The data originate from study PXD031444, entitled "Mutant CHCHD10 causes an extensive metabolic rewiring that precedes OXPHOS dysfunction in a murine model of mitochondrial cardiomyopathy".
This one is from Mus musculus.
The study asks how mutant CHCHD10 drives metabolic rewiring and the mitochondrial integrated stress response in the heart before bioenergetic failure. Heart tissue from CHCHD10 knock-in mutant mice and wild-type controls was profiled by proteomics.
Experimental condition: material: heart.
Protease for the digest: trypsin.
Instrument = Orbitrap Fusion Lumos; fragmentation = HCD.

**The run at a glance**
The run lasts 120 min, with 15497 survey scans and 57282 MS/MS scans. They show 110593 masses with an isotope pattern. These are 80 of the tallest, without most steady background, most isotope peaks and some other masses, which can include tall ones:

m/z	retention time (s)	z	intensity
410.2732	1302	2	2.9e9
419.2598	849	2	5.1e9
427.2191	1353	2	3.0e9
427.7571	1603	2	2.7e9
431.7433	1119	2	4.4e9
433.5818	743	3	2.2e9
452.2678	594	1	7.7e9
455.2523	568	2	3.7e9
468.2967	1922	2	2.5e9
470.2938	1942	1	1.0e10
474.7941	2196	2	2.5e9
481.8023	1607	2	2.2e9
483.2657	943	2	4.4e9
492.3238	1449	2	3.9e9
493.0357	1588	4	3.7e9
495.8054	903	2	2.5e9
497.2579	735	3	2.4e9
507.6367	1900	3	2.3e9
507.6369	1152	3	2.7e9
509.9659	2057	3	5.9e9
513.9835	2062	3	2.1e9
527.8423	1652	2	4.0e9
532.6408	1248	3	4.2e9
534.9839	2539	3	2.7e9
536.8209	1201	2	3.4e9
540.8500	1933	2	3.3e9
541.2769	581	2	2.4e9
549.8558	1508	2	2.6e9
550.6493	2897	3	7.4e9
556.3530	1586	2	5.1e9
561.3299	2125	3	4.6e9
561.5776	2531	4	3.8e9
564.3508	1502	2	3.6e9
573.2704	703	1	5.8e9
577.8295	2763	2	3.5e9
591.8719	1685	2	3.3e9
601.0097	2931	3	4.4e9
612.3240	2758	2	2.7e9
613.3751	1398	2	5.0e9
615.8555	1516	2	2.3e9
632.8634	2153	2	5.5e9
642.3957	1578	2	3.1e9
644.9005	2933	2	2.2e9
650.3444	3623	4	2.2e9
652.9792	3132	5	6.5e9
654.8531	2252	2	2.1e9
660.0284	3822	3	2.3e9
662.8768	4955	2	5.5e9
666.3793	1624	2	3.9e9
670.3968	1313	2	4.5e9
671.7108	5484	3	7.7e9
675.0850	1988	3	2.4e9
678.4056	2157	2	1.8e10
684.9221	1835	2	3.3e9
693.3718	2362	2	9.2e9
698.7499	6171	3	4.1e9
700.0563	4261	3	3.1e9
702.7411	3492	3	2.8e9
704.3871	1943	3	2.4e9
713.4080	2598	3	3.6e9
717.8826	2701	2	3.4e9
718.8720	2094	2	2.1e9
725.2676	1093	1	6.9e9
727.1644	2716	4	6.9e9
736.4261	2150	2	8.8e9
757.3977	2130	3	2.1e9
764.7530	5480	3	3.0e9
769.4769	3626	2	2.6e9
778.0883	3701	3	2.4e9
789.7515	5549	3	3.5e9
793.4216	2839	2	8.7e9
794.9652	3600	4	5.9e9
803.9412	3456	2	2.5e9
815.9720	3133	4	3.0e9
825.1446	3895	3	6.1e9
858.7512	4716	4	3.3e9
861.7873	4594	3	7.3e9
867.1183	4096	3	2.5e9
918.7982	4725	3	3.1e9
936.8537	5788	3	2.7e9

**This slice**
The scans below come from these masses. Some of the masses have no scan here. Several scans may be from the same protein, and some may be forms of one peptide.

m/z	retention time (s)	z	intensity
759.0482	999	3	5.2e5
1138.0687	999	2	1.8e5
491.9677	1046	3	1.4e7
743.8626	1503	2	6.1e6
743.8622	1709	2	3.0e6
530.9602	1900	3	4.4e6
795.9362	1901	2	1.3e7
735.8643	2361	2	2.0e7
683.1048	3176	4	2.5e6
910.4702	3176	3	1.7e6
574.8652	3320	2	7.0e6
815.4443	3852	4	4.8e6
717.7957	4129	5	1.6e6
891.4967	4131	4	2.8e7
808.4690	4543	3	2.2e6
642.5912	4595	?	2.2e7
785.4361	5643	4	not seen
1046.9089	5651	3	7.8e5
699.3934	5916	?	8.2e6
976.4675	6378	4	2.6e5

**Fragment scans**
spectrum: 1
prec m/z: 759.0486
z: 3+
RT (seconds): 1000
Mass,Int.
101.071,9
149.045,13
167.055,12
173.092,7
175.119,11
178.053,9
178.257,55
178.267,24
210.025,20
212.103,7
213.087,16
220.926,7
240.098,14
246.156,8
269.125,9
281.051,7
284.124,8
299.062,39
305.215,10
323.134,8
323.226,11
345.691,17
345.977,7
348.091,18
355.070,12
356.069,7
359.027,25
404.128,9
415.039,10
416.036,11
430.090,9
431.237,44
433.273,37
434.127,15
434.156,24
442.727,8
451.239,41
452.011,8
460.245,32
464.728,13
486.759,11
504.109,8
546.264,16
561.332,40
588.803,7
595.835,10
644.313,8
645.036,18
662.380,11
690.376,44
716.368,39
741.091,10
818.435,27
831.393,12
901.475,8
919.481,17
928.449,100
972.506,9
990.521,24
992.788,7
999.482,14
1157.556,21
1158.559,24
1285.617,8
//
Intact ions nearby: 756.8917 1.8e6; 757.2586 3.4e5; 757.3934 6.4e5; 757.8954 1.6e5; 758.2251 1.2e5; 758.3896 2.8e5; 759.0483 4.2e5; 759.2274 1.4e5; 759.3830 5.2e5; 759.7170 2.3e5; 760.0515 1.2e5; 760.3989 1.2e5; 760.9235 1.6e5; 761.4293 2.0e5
Fragment matches: 175.119 y1 +R, 431.237 y3 +QQ, 546.264 y4 +D, 716.368 y6 +AV, 831.393 y7 +D, 928.449 y8 +P, 464.728 y8^2, 999.482 y9 +A, 1157.556 y11 +GT, 1285.617 y12 +Q, 433.273 b1 +[TMTpro]-Q, 561.332 b2 +Q, 690.376 b3 +E, 818.435 b4 +Q, 919.481 b5 +T, 990.521 b6 +A, 901.475 b5-H2O, 972.506 b6-H2O, 662.380 a3, 173.092 int(TA), 213.087 int(PD), 284.124 int(APD), 101.071 Q immonium, 305.215 whole tag, 1158.559 y11 isotope
Proposed peptide: [TMTpro]-QQEQTAQGTAPDAVDQQR, 0.99
From: Lipopolysaccharide-responsive and beige-like anchor protein (Lrba, Q9ESE1)

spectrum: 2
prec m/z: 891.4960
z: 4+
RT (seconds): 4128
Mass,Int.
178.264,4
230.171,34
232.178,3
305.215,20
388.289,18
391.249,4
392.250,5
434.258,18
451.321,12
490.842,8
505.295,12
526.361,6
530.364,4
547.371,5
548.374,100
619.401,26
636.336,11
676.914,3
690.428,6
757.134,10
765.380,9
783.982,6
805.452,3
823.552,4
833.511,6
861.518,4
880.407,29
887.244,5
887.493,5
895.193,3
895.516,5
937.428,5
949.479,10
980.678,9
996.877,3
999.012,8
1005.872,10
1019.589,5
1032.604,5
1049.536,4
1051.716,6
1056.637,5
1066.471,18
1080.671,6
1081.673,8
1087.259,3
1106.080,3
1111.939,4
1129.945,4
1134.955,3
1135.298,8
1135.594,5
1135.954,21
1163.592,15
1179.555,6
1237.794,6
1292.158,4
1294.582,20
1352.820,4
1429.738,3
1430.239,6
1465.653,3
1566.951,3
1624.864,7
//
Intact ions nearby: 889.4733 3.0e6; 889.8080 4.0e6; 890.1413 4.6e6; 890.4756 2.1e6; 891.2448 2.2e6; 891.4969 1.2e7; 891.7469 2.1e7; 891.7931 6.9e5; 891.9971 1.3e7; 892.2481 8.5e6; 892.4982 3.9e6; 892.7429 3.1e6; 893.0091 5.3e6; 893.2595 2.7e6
Fragment matches: 451.321 y1 +K[TMTpro], 548.374 y2 +P, 980.678 y3 +K[TMTpro], 490.842 y3^2, 1051.716 y4 +A, 526.361 y4^2, 1237.794 y5 +W, 619.401 y5^2, 1352.820 y6 +D, 676.914 y6^2, 1566.951 y8 +TL, 783.982 y8^2, 833.511 y9^2 +V, 757.134 y12^3 +GNK[TMTpro], 895.193 y16^3, 434.258 b1 +[TMTpro]-E, 505.295 b2 +A, 636.336 b3 +M, 765.380 b4 +E, 880.407 b5 +D, 937.428 b6 +G, 1066.471 b7 +E, 1179.555 b8 +I, 1294.582 b9 +D, 1465.653 b11 +GN, 949.479 b12^2 +K[TMTpro], 999.012 b13^2 +V, 1049.536 b14^2 +T, 1106.080 b15^2 +L, 1163.592 b16^2 +D, 1292.158 b18^2 +WA, 1005.872 b19^3 +K[TMTpro], 530.364 y2-H2O, 887.244 parent-NH3^4, 690.428 int(WAK[TMTpro]), 805.452 int(DWAK[TMTpro]), 305.215 whole tag, 887.493 parent-NH3^4 isotope
Proposed peptide: [TMTpro]-EAMEDGEIDGNK[TMTpro]VTLDWAK[TMTpro]PK[TMTpro], 0.99
From: Nucleolin (Ncl, P09405)

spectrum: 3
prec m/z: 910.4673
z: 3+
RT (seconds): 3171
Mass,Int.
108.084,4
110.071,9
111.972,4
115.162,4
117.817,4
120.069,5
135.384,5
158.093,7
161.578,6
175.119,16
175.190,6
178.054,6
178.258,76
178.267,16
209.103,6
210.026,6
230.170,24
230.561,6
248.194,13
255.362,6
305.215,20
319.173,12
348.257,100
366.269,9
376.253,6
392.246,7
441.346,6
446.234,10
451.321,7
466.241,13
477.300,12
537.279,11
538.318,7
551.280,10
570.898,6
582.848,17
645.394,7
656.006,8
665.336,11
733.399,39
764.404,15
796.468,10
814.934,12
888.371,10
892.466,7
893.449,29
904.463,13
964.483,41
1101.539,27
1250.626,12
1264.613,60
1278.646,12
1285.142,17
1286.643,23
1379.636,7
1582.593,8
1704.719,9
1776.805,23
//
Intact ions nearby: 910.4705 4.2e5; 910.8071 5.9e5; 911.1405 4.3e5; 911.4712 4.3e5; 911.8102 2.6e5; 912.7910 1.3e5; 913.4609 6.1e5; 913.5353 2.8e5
Fragment matches: 175.119 y1 +R, 319.173 y3 +GS, 466.241 y4 +F, 537.279 y5 +A, 665.336 y6 +Q, 764.404 y7 +V, 893.449 y8 +E, 964.483 y9 +A, 1101.539 y10 +H, 551.280 y10^2, 1264.613 y11 +Y, 1379.636 y12 +D, 1776.805 y15 +PNW, 392.246 b1 +[TMTpro]-S, 477.300 b3^2 +EK[TMTpro], 582.848 b5^2 +PN, 733.399 b7^2 +WD, 814.934 b8^2 +Y, 158.093 y1-NH3, 904.463 parent-H2O^3, 209.103 int(HA), 110.071 H immonium, 305.215 whole tag
Proposed peptide: [TMTpro]-SEK[TMTpro]PNWDYHAEVQAFGSR, 0.99
From: Large ribosomal subunit protein mL44 (Mrpl44, Q9CY73)

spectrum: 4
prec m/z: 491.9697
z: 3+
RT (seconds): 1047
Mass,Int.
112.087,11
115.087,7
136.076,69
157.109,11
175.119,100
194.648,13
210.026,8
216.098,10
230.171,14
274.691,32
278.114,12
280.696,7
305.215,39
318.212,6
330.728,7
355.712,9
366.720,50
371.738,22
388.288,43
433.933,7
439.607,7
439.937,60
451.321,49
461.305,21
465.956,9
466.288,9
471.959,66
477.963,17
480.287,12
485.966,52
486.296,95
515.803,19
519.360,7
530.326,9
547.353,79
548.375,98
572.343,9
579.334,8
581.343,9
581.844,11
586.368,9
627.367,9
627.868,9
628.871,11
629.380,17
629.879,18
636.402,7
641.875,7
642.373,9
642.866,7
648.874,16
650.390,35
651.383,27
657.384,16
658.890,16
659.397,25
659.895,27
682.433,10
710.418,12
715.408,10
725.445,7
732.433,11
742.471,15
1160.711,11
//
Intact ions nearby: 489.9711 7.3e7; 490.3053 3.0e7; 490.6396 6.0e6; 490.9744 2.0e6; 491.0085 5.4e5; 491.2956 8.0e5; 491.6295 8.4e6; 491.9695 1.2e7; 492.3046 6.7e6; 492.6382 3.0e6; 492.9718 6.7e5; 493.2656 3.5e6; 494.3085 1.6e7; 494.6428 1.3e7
Fragment matches: 175.119 y1 +R, 742.471 y7, 371.738 y7^2, 280.696 b2^2 +[TMTpro]-VR, 732.433 b4 +GD, 366.720 b4^2, 480.287 b7^2 +AGV, 515.803 b8^2 +A, 572.343 b9^2 +L, 650.390 b10^2 +R, 157.109 y1-H2O, 725.445 y7-NH3, 715.408 b4-NH3, 485.966 parent-H2O^3, 486.296 parent-NH3^3, 112.087 R-NH3 immonium, 305.215 whole tag
Proposed peptide: [TMTpro]-VRGDAGVALRR, 0.99
From: Tripartite motif-containing protein 72 (Trim72, Q1XH17)

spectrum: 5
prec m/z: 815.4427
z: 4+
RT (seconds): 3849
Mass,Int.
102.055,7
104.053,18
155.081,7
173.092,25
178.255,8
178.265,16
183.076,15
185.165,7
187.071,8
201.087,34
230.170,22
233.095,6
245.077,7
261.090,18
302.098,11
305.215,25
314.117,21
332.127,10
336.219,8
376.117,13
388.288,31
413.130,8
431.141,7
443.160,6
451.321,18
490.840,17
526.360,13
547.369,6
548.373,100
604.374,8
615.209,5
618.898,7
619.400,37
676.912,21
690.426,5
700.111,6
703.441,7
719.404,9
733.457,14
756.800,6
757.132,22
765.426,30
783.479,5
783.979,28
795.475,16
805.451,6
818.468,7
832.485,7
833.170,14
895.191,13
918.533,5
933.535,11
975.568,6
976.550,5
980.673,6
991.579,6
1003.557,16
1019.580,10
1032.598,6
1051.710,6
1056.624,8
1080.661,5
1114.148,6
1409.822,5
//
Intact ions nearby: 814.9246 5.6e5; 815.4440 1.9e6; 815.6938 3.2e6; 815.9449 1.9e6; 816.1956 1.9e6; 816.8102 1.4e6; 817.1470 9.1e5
Relative to scan 2, the neutral mass is about 304.21 Da lighter. Shared peaks include that scan's y3^2, y4, y4^2, y5^2, y6^2, y8^2, y12^3 and y16^3. Shifted by that mass: scan 2's b2 to 201.087, b3 to 332.127.
Fragment matches: 451.321 y1 +K[TMTpro], 548.373 y2 +P, 980.673 y3 +K[TMTpro], 490.840 y3^2, 1051.710 y4 +A, 526.360 y4^2, 619.400 y5^2 +W, 676.912 y6^2 +D, 733.457 y7^2 +L, 783.979 y8^2 +T, 700.111 y10^3 +K[TMTpro]V, 757.132 y12^3 +GN, 795.475 y13^3 +D, 833.170 y14^3 +I, 895.191 y16^3 +GE, 933.535 y17^3 +D, 976.550 y18^3 +E, 765.426 y19^4 +M, 201.087 b2 +EA, 332.127 b3 +M, 183.076 b2-H2O, 314.117 b3-H2O, 443.160 b4-H2O, 615.209 b6-H2O, 102.055 a1, 173.092 a2, 187.071 int(GE), 233.095 int(ME-CO), 245.077 int(ED), 261.090 int(ME), 302.098 int(EDG), 376.117 int(MED), 431.141 int(EDGE), 604.374 int(GNK[TMTpro]), 690.426 int(WAK[TMTpro]), 703.441 int(GNK[TMTpro]V), 719.404 int(DGNK[TMTpro]), 805.451 int(DWAK[TMTpro]), 104.053 M immonium, 305.215 whole tag
Proposed peptide: EAMEDGEIDGNK[TMTpro]VTLDWAK[TMTpro]PK[TMTpro], 0.99
From: Nucleolin (Ncl, P09405)

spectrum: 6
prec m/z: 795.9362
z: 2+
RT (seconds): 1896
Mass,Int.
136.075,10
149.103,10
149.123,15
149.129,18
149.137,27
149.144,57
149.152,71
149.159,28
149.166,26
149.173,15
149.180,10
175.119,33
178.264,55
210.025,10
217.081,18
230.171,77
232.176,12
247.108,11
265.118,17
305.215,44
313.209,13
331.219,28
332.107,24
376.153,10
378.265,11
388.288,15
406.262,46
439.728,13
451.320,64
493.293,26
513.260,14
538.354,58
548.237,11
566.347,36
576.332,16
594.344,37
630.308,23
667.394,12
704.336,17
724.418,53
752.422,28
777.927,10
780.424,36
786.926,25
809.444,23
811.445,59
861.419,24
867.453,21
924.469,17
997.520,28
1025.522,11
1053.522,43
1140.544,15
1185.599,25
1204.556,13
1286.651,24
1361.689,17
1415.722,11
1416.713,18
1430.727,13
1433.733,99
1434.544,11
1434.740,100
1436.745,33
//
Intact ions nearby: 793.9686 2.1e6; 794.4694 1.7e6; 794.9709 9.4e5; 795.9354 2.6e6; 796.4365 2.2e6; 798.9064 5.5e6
Fragment matches: 451.320 y1 +K[TMTpro], 538.354 y2 +S, 667.394 y3 +E, 724.418 y4 +G, 811.445 y5 +S, 997.520 y6 +W, 1185.599 y8 +ST, 406.262 b1 +[TMTpro]-T, 493.293 b2 +S, 594.344 b3 +T, 780.424 b4 +W, 867.453 b5 +S, 924.469 b6 +G, 1053.522 b7 +E, 1140.544 b8 +S, 576.332 b3-H2O, 378.265 a1, 566.347 a3, 752.422 a4, 1025.522 a7, 786.926 parent-H2O^2, 305.215 whole tag
Proposed peptide: [TMTpro]-TSTWSGESK[TMTpro], 0.99
From: Nucleolin (Ncl, P09405)

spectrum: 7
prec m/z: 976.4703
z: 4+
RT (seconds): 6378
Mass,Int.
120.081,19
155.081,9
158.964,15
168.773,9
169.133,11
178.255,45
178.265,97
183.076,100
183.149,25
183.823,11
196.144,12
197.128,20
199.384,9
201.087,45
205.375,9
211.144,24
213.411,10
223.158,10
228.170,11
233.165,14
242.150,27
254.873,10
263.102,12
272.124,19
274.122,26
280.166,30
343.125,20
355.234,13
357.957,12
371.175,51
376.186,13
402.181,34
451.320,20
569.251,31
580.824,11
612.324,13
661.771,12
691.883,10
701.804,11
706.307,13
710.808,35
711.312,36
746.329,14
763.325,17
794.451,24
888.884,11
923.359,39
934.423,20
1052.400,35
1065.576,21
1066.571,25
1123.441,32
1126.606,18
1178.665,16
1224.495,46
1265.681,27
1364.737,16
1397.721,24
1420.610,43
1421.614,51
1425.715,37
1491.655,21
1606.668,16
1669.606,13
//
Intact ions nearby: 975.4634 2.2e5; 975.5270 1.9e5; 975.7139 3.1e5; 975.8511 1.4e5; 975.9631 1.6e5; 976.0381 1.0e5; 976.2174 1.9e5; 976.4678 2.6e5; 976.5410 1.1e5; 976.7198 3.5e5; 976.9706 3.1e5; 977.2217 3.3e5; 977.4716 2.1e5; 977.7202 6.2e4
Fragment matches: 569.251 y4, 706.307 y5 +H, 763.325 y6 +G, 923.359 y7 +C[Carbamidomethyl], 1052.400 y8 +E, 1123.441 y9 +A, 1224.495 y10 +T, 1420.610 y12 +PV, 710.808 y12^2, 1491.655 y13 +A, 746.329 y13^2, 1606.668 y14 +D, 201.087 b2 +[Acetyl]-SA, 272.124 b3 +A, 1065.576 b10, 1178.665 b11 +L, 1265.681 b12 +S, 1425.715 b13 +C[Carbamidomethyl], 701.804 y12-H2O^2, 183.076 b2-H2O, 580.824 b11-H2O^2, 1066.571 b19-H2O^2, 1397.721 a13, 155.081 int(PG), 169.133 int(PV-CO), 183.149 int(PL-CO), 197.128 int(PV), 211.144 int(PL), 242.150 int(LQ), 263.102 int(FD), 274.122 int(LC[Carbamidomethyl]), 355.234 int(LQL), 371.175 int(C[Carbamidomethyl]PL), 376.186 int(LFD), 402.181 int(C[Carbamidomethyl]LQ), 120.081 F immonium, 711.312 y12^2 isotope, 1421.614 y12 isotope
Proposed peptide: [Acetyl]-SAAPGLLRQELSC[Carbamidomethyl]PLC[Carbamidomethyl]LQLFDAPVTAEC[Carbamidomethyl]GHSFC[Carbamidomethyl]R, 0.90
From: Tripartite motif-containing protein 72 (Trim72, Q1XH17)

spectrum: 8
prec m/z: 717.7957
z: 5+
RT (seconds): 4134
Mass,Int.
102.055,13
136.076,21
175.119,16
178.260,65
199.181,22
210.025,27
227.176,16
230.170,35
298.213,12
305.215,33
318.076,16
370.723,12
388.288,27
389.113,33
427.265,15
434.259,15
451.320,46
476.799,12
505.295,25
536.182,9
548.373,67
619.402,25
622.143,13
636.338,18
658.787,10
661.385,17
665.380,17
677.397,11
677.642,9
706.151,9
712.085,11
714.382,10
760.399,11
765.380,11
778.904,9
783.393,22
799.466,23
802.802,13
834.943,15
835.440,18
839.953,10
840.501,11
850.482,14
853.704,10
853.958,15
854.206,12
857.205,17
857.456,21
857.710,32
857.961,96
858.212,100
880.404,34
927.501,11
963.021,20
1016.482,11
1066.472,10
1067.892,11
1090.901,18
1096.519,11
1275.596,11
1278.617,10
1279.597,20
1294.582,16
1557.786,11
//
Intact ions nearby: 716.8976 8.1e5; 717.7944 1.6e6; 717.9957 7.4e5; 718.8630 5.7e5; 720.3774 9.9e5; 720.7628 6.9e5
Compared with scan 2, the neutral mass is about 21.99 Da heavier. Recurring here: scan 2's b3, b4, b5, b7, b9, y1, y2 and y5^2.
Fragment matches: 451.320 y1 +K[TMTpro], 548.373 y2 +P, 619.402 y5^2 +WAK[TMTpro], 802.802 y13^3, 840.501 y14^3 +I, 434.259 b1 +[TMTpro]-E, 505.295 b2 +A, 636.338 b3 +M, 765.380 b4 +E, 880.404 b5 +D, 1066.472 b7 +GE, 1294.582 b9 +ID, 714.382 parent-NH3^5, 102.055 E immonium, 305.215 whole tag
Proposed peptide: [TMTpro]-EAMEDGEIDGNK[TMTpro]VTLDWAK[TMTpro]PK[TMTpro] with a sodium ion in place of a proton (+21.982 Da); the site is not settled, 0.90
From: Nucleolin (Ncl, P09405)

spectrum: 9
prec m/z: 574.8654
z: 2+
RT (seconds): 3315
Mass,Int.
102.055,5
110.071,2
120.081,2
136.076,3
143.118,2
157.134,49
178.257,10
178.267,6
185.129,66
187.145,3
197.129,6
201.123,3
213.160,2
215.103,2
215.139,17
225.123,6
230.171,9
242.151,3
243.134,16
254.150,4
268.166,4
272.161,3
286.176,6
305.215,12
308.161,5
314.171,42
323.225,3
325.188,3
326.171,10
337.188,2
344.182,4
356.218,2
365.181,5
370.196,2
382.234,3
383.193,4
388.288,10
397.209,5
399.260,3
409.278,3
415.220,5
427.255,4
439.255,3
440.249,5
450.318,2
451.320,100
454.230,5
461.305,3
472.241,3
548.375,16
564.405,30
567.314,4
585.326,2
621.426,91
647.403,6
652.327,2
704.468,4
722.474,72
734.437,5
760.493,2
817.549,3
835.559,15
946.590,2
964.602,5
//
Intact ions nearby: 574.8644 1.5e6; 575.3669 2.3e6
Fragment matches: 451.320 y1 +K[TMTpro], 564.405 y2 +L, 621.426 y3 +G, 722.474 y4 +T, 835.559 y5 +L, 964.602 y6 +E, 185.129 b2 +AL, 314.171 b3 +E, 427.255 b4 +L, 585.326 b6 +TG, 704.468 y4-H2O, 817.549 y5-H2O, 409.278 y5-H2O^2, 946.590 y6-H2O, 567.314 b6-H2O, 157.134 a2, 286.176 a3, 399.260 a4, 187.145 int(LT-CO), 197.129 int(LT-H2O), 215.139 int(LT), 225.123 int(LE-H2O), 243.134 int(LE), 254.150 int(LTG-H2O), 272.161 int(LTG), 326.171 int(ELT-H2O), 344.182 int(ELT), 356.218 int(LEL), 102.055 E immonium, 305.215 whole tag
Proposed peptide: ALELTGLK[TMTpro], 0.99
From: Nucleolin (Ncl, P09405)

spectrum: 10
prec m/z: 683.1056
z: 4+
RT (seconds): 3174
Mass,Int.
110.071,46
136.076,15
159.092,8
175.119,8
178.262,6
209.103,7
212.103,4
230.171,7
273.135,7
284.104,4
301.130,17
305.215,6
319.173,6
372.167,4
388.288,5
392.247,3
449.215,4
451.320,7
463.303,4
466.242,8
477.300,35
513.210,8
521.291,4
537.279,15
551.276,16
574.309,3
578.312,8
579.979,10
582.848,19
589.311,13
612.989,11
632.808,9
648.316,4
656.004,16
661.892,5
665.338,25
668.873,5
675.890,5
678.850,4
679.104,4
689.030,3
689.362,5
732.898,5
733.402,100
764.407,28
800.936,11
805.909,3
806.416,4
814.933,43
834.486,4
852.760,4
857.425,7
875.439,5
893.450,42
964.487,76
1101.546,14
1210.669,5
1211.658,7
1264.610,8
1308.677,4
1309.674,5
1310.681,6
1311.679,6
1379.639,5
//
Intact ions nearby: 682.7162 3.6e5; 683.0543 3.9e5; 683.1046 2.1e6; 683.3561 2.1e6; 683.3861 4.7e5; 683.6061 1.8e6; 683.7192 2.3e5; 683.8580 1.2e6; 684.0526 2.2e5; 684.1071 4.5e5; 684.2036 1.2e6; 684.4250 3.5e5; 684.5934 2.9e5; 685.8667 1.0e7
Same neutral mass as scan 3, at another charge and at about the same time. The peaks in common include that scan's y6, y7, y8, y9, y10, y10^2, y11 and y12.
Fragment matches: 175.119 y1 +R, 319.173 y3 +GS, 466.242 y4 +F, 537.279 y5 +A, 665.338 y6 +Q, 764.407 y7 +V, 893.450 y8 +E, 964.487 y9 +A, 1101.546 y10 +H, 551.276 y10^2, 1264.610 y11 +Y, 632.808 y11^2, 1379.639 y12 +D, 392.247 b1 +[TMTpro]-S, 521.291 b2 +E, 477.300 b3^2 +K[TMTpro], 582.848 b5^2 +PN, 675.890 b6^2 +W, 733.402 b7^2 +D, 814.933 b8^2 +Y, 589.311 b9^3 +H, 612.989 b10^3 +A, 656.004 b11^3 +E, 689.030 b12^3 +V, 449.215 y4-NH3, 648.316 y6-NH3, 875.439 y8-H2O, 806.416 b8-NH3^2, 678.850 parent-NH3^4, 209.103 int(HA), 212.103 int(PN), 273.135 int(NW-CO), 301.130 int(NW), 372.167 int(YHA), 513.210 int(PNWD), 110.071 H immonium, 136.076 Y immonium, 159.092 W immonium, 305.215 whole tag, 679.104 parent-NH3^4 isotope, 689.362 b12^3 isotope
Proposed peptide: [TMTpro]-SEK[TMTpro]PNWDYHAEVQAFGSR, 0.99
From: Large ribosomal subunit protein mL44 (Mrpl44, Q9CY73)

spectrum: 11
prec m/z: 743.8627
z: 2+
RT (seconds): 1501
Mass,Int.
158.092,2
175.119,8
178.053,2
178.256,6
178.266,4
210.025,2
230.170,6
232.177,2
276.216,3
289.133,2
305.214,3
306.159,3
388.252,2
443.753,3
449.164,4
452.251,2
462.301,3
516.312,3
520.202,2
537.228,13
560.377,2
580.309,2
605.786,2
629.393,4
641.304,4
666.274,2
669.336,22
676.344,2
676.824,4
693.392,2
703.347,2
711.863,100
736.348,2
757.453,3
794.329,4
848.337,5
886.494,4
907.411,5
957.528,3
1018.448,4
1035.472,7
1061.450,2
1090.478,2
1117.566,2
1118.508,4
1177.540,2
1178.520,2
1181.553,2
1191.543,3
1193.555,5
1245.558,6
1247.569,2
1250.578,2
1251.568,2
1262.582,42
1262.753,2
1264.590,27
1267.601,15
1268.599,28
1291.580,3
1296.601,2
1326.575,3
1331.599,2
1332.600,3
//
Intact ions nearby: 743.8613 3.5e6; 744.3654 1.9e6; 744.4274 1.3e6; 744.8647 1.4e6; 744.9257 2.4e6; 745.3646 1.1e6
Fragment matches: 175.119 y1 +R, 306.159 y2 +M, 537.228 y4 +AC[Carbamidomethyl], 666.274 y5 +E, 794.329 y6 +Q, 907.411 y7 +L, 1035.472 y8 +Q, 452.251 b1 +[TMTpro]-M[Oxidation], 580.309 b2 +Q, 693.392 b3 +L, 1181.553 b7, 158.092 y1-NH3, 289.133 y2-NH3, 449.164 y3-NH3, 520.202 y4-NH3, 1018.448 y8-NH3, 516.312 b2-CH4SO, 629.393 b3-CH4SO, 757.453 b4-CH4SO, 886.494 b5-CH4SO, 957.528 b6-CH4SO, 1117.566 b7-CH4SO, 711.863 parent-CH4SO^2, 305.214 whole tag
Proposed peptide: [TMTpro]-M[Oxidation]QLQEAC[Carbamidomethyl]MR, 0.90
From: Tripartite motif-containing protein 72 (Trim72, Q1XH17)

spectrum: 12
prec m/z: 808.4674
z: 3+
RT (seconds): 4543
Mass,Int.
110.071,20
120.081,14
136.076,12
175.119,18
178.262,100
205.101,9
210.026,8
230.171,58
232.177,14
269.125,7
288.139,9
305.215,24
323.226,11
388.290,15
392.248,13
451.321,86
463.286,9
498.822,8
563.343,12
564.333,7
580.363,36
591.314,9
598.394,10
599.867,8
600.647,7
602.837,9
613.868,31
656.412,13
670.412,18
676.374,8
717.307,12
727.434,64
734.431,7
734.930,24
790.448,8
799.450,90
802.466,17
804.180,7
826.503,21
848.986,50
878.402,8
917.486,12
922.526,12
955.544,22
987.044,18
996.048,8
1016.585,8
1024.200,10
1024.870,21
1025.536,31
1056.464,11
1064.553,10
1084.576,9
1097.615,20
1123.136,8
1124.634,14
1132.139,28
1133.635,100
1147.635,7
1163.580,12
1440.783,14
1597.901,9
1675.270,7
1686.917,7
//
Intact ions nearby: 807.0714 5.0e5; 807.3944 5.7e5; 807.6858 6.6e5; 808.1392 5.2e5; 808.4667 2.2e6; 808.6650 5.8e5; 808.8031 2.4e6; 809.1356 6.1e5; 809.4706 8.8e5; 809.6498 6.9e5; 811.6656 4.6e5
Fragment matches: 451.321 y1 +K[TMTpro], 580.363 y2 +E, 727.434 y3 +F, 826.503 y4 +V, 955.544 y5 +E, 1016.585 y12^2, 392.248 b1 +[TMTpro]-S, 463.286 b2 +A, 564.333 b3 +T, 498.822 b4^2 +K[TMTpro], 563.343 b5^2 +E, 613.868 b6^2 +T, 670.412 b7^2 +L, 734.930 b8^2 +E, 1597.901 b9 +E, 799.450 b9^2, 848.986 b10^2 +V, 922.526 b11^2 +F, 987.044 b12^2 +E, 790.448 b9-H2O^2, 802.466 parent-H2O^3, 120.081 F immonium, 305.215 whole tag
Proposed peptide: [TMTpro]-SATK[TMTpro]ETLEEVFEK[TMTpro], 0.99
From: Nucleolin (Ncl, P09405)

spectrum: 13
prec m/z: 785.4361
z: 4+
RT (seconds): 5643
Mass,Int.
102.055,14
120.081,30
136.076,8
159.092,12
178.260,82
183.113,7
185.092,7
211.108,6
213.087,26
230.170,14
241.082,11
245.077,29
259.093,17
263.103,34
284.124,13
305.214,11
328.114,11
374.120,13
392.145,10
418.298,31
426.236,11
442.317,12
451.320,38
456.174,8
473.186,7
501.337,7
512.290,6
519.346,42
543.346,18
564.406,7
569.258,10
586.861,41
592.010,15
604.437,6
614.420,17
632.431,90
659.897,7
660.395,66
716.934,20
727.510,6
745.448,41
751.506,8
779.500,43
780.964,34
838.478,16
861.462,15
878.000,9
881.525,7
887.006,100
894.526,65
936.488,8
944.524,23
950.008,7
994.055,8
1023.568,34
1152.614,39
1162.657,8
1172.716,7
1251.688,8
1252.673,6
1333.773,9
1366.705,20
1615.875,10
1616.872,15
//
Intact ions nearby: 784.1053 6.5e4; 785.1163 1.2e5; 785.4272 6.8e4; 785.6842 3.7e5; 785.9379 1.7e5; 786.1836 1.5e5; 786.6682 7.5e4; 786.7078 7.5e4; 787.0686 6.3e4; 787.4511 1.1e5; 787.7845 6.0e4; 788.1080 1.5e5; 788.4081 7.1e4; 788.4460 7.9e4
Fragment matches: 451.320 y1 +K[TMTpro], 442.317 y2^2 +K[TMTpro], 543.346 y4^2 +SD, 1172.716 y5 +S, 586.861 y5^2, 660.395 y6^2 +F, 716.934 y7^2 +L, 745.448 y8^2 +G, 780.964 y9^2 +A, 838.478 y10^2 +D, 887.006 y11^2 +P, 944.524 y12^2 +D, 994.055 y13^2 +V, 418.298 b1 +[TMTpro]-L, 519.346 b2 +T, 632.431 b3 +I, 779.500 b4 +F, 894.526 b5 +D, 1023.568 b6 +E, 1152.614 b7 +E, 1251.688 b8 +V, 1366.705 b9 +D, 878.000 y11-H2O^2, 501.337 b2-H2O, 614.420 b3-H2O, 604.437 a3, 751.506 a4, 185.092 int(DP-CO), 213.087 int(DP), 241.082 int(EE-H2O), 245.077 int(DE), 259.093 int(EE), 263.103 int(FD), 284.124 int(PDA), 328.114 int(DPD), 374.120 int(DEE), 392.145 int(FDE), 473.186 int(DEEV), 102.055 E immonium, 120.081 F immonium, 305.214 whole tag
Proposed peptide: [TMTpro]-LTIFDEEVDPDAGLFSSDK[TMTpro]K[TMTpro], 0.99
From: HCLS1-binding protein 3 (Hs1bp3, Q3TC93)

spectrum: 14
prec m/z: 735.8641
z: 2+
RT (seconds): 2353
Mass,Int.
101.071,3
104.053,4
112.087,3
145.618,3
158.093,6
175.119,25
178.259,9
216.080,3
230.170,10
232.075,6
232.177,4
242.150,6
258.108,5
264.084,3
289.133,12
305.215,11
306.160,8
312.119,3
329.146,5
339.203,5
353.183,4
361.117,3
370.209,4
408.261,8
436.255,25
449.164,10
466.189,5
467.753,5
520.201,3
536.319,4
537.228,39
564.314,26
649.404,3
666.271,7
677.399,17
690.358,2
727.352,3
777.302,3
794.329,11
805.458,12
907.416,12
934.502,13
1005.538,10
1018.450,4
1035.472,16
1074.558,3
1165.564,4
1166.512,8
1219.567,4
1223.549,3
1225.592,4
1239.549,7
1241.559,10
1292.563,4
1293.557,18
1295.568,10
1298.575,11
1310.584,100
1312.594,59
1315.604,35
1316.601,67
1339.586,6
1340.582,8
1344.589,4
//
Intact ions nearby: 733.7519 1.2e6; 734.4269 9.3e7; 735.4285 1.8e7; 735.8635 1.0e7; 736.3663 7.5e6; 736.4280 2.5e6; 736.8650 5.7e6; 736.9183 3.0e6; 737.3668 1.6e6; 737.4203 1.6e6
Relative to scan 11, the neutral mass is about 16.00 Da lighter. The peaks in common include scan 11's y1, y2, y4, y5, y6, y7 and y8. Shifted by that mass: that scan's b1 to 436.255, b2 to 564.314, b3 to 677.399, b7 to 1165.564.
Fragment matches: 175.119 y1 +R, 306.160 y2 +M, 466.189 y3 +C[Carbamidomethyl], 537.228 y4 +A, 666.271 y5 +E, 794.329 y6 +Q, 907.416 y7 +L, 1035.472 y8 +Q, 436.255 b1 +[TMTpro]-M, 564.314 b2 +Q, 677.399 b3 +L, 805.458 b4 +Q, 934.502 b5 +E, 1005.538 b6 +A, 1165.564 b7 +C[Carbamidomethyl], 158.093 y1-NH3, 289.133 y2-NH3, 449.164 y3-NH3, 520.201 y4-NH3, 777.302 y6-NH3, 1018.450 y8-NH3, 408.261 a1, 536.319 a2, 649.404 a3, 727.352 parent-NH3^2, 329.146 int(QEA), 361.117 int(EAC[Carbamidomethyl]), 370.209 int(QLQ), 101.071 Q immonium, 104.053 M immonium, 112.087 R-NH3 immonium, 305.215 whole tag
Proposed peptide: [TMTpro]-MQLQEAC[Carbamidomethyl]MR, 0.99
From: Tripartite motif-containing protein 72 (Trim72, Q1XH17)

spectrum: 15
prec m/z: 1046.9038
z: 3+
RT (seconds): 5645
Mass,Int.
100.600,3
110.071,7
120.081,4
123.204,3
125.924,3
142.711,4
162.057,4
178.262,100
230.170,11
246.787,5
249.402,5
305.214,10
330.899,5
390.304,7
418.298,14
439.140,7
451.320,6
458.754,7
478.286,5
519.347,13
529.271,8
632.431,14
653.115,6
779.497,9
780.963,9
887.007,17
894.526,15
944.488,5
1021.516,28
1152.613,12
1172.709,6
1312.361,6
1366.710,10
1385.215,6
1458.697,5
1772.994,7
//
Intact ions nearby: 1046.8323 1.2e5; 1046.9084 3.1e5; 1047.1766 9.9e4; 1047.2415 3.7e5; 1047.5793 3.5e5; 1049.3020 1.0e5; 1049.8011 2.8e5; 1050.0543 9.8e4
The same neutral mass as scan 13, at another charge and at about the same time. Recurring here: that scan's b4, b5, b7, b9, y1, y5, y9^2 and y11^2.
Fragment matches: 451.320 y1 +K[TMTpro], 1172.709 y5, 780.963 y9^2, 1772.994 y11 +PD, 887.007 y11^2, 418.298 b1 +[TMTpro]-L, 519.347 b2 +T, 632.431 b3 +I, 779.497 b4 +F, 894.526 b5 +D, 1152.613 b7 +EE, 1366.710 b9 +VD, 390.304 a1, 120.081 F immonium, 305.214 whole tag
Proposed peptide: [TMTpro]-LTIFDEEVDPDAGLFSSDK[TMTpro]K[TMTpro], 0.99
From: HCLS1-binding protein 3 (Hs1bp3, Q3TC93)

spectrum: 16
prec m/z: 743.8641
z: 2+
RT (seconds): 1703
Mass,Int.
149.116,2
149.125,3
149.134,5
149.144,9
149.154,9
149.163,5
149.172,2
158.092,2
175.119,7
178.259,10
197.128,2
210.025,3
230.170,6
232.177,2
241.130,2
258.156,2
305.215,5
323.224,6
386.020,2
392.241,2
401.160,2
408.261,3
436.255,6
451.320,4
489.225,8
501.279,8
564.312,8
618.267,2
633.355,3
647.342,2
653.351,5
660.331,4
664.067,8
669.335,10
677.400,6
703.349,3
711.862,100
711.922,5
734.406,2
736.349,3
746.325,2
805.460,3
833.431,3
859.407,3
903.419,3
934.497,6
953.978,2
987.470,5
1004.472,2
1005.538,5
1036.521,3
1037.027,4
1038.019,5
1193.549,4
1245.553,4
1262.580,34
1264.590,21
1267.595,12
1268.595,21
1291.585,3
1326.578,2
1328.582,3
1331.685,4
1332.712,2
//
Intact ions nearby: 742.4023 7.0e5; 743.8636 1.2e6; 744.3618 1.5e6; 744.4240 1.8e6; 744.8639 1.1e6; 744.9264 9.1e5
Relative to scan 14, the neutral mass is about 16.00 Da heavier. Recurring here: scan 14's b1, b2, b3, b4, b5, b6 and y1.
Fragment matches: 175.119 y1 +R, 436.255 b1 +[TMTpro]-M, 564.312 b2 +Q, 677.400 b3 +L, 805.460 b4 +Q, 934.497 b5 +E, 1005.538 b6 +A, 158.092 y1-NH3, 258.156 y2-CH4SO, 489.225 y4-CH4SO, 618.267 y5-CH4SO, 746.325 y6-CH4SO, 859.407 y7-CH4SO, 987.470 y8-CH4SO, 408.261 a1, 711.862 parent-CH4SO^2, 305.215 whole tag
Proposed peptide: [TMTpro]-MQLQEAC[Carbamidomethyl]M[Oxidation]R, 0.90
From: Tripartite motif-containing protein 72 (Trim72, Q1XH17)

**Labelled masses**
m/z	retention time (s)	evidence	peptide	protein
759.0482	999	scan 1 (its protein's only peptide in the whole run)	[TMTpro]-QQEQTAQGTAPDAVDQQR	Lrba (rests on one peptide)
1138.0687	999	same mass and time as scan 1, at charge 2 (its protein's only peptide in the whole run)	[TMTpro]-QQEQTAQGTAPDAVDQQR	Lrba (rests on one peptide)
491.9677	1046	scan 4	[TMTpro]-VRGDAGVALRR	Trim72
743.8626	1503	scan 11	[TMTpro]-M[Oxidation]QLQEAC[Carbamidomethyl]MR	Trim72
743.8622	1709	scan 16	[TMTpro]-MQLQEAC[Carbamidomethyl]M[Oxidation]R	Trim72
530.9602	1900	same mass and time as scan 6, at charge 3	[TMTpro]-TSTWSGESK[TMTpro]	Ncl
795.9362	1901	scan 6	[TMTpro]-TSTWSGESK[TMTpro]	Ncl
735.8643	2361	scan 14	[TMTpro]-MQLQEAC[Carbamidomethyl]MR	Trim72
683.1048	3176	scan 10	[TMTpro]-SEK[TMTpro]PNWDYHAEVQAFGSR	Mrpl44
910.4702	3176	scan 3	[TMTpro]-SEK[TMTpro]PNWDYHAEVQAFGSR	Mrpl44
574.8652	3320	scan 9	ALELTGLK[TMTpro]	Ncl
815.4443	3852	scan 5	EAMEDGEIDGNK[TMTpro]VTLDWAK[TMTpro]PK[TMTpro]	Ncl
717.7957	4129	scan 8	[TMTpro]-EAMEDGEIDGNK[TMTpro]VTLDWAK[TMTpro]PK[TMTpro], carrying a sodium ion in place of a proton (+21.982 Da) at an undetermined site	Ncl
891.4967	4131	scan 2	[TMTpro]-EAMEDGEIDGNK[TMTpro]VTLDWAK[TMTpro]PK[TMTpro]	Ncl
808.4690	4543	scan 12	[TMTpro]-SATK[TMTpro]ETLEEVFEK[TMTpro]	Ncl
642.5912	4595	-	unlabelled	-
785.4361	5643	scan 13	[TMTpro]-LTIFDEEVDPDAGLFSSDK[TMTpro]K[TMTpro]	Hs1bp3
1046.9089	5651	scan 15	[TMTpro]-LTIFDEEVDPDAGLFSSDK[TMTpro]K[TMTpro]	Hs1bp3
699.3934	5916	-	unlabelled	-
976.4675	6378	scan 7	[Acetyl]-SAAPGLLRQELSC[Carbamidomethyl]PLC[Carbamidomethyl]LQLFDAPVTAEC[Carbamidomethyl]GHSFC[Carbamidomethyl]R	Trim72

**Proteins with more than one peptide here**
- Scans 2, 5, 6, 8, 9 and 12: 4 peptides of Nucleolin (Ncl, P09405). These scans cover residues 365-372, 479-487, 497-509 and 625-645 of its 707 residues.
- Scans 4, 7, 11, 14 and 16: 3 peptides of Tripartite motif-containing protein 72 (Trim72, Q1XH17). These scans cover residues 2-35, 138-146 and 197-207 of its 477 residues.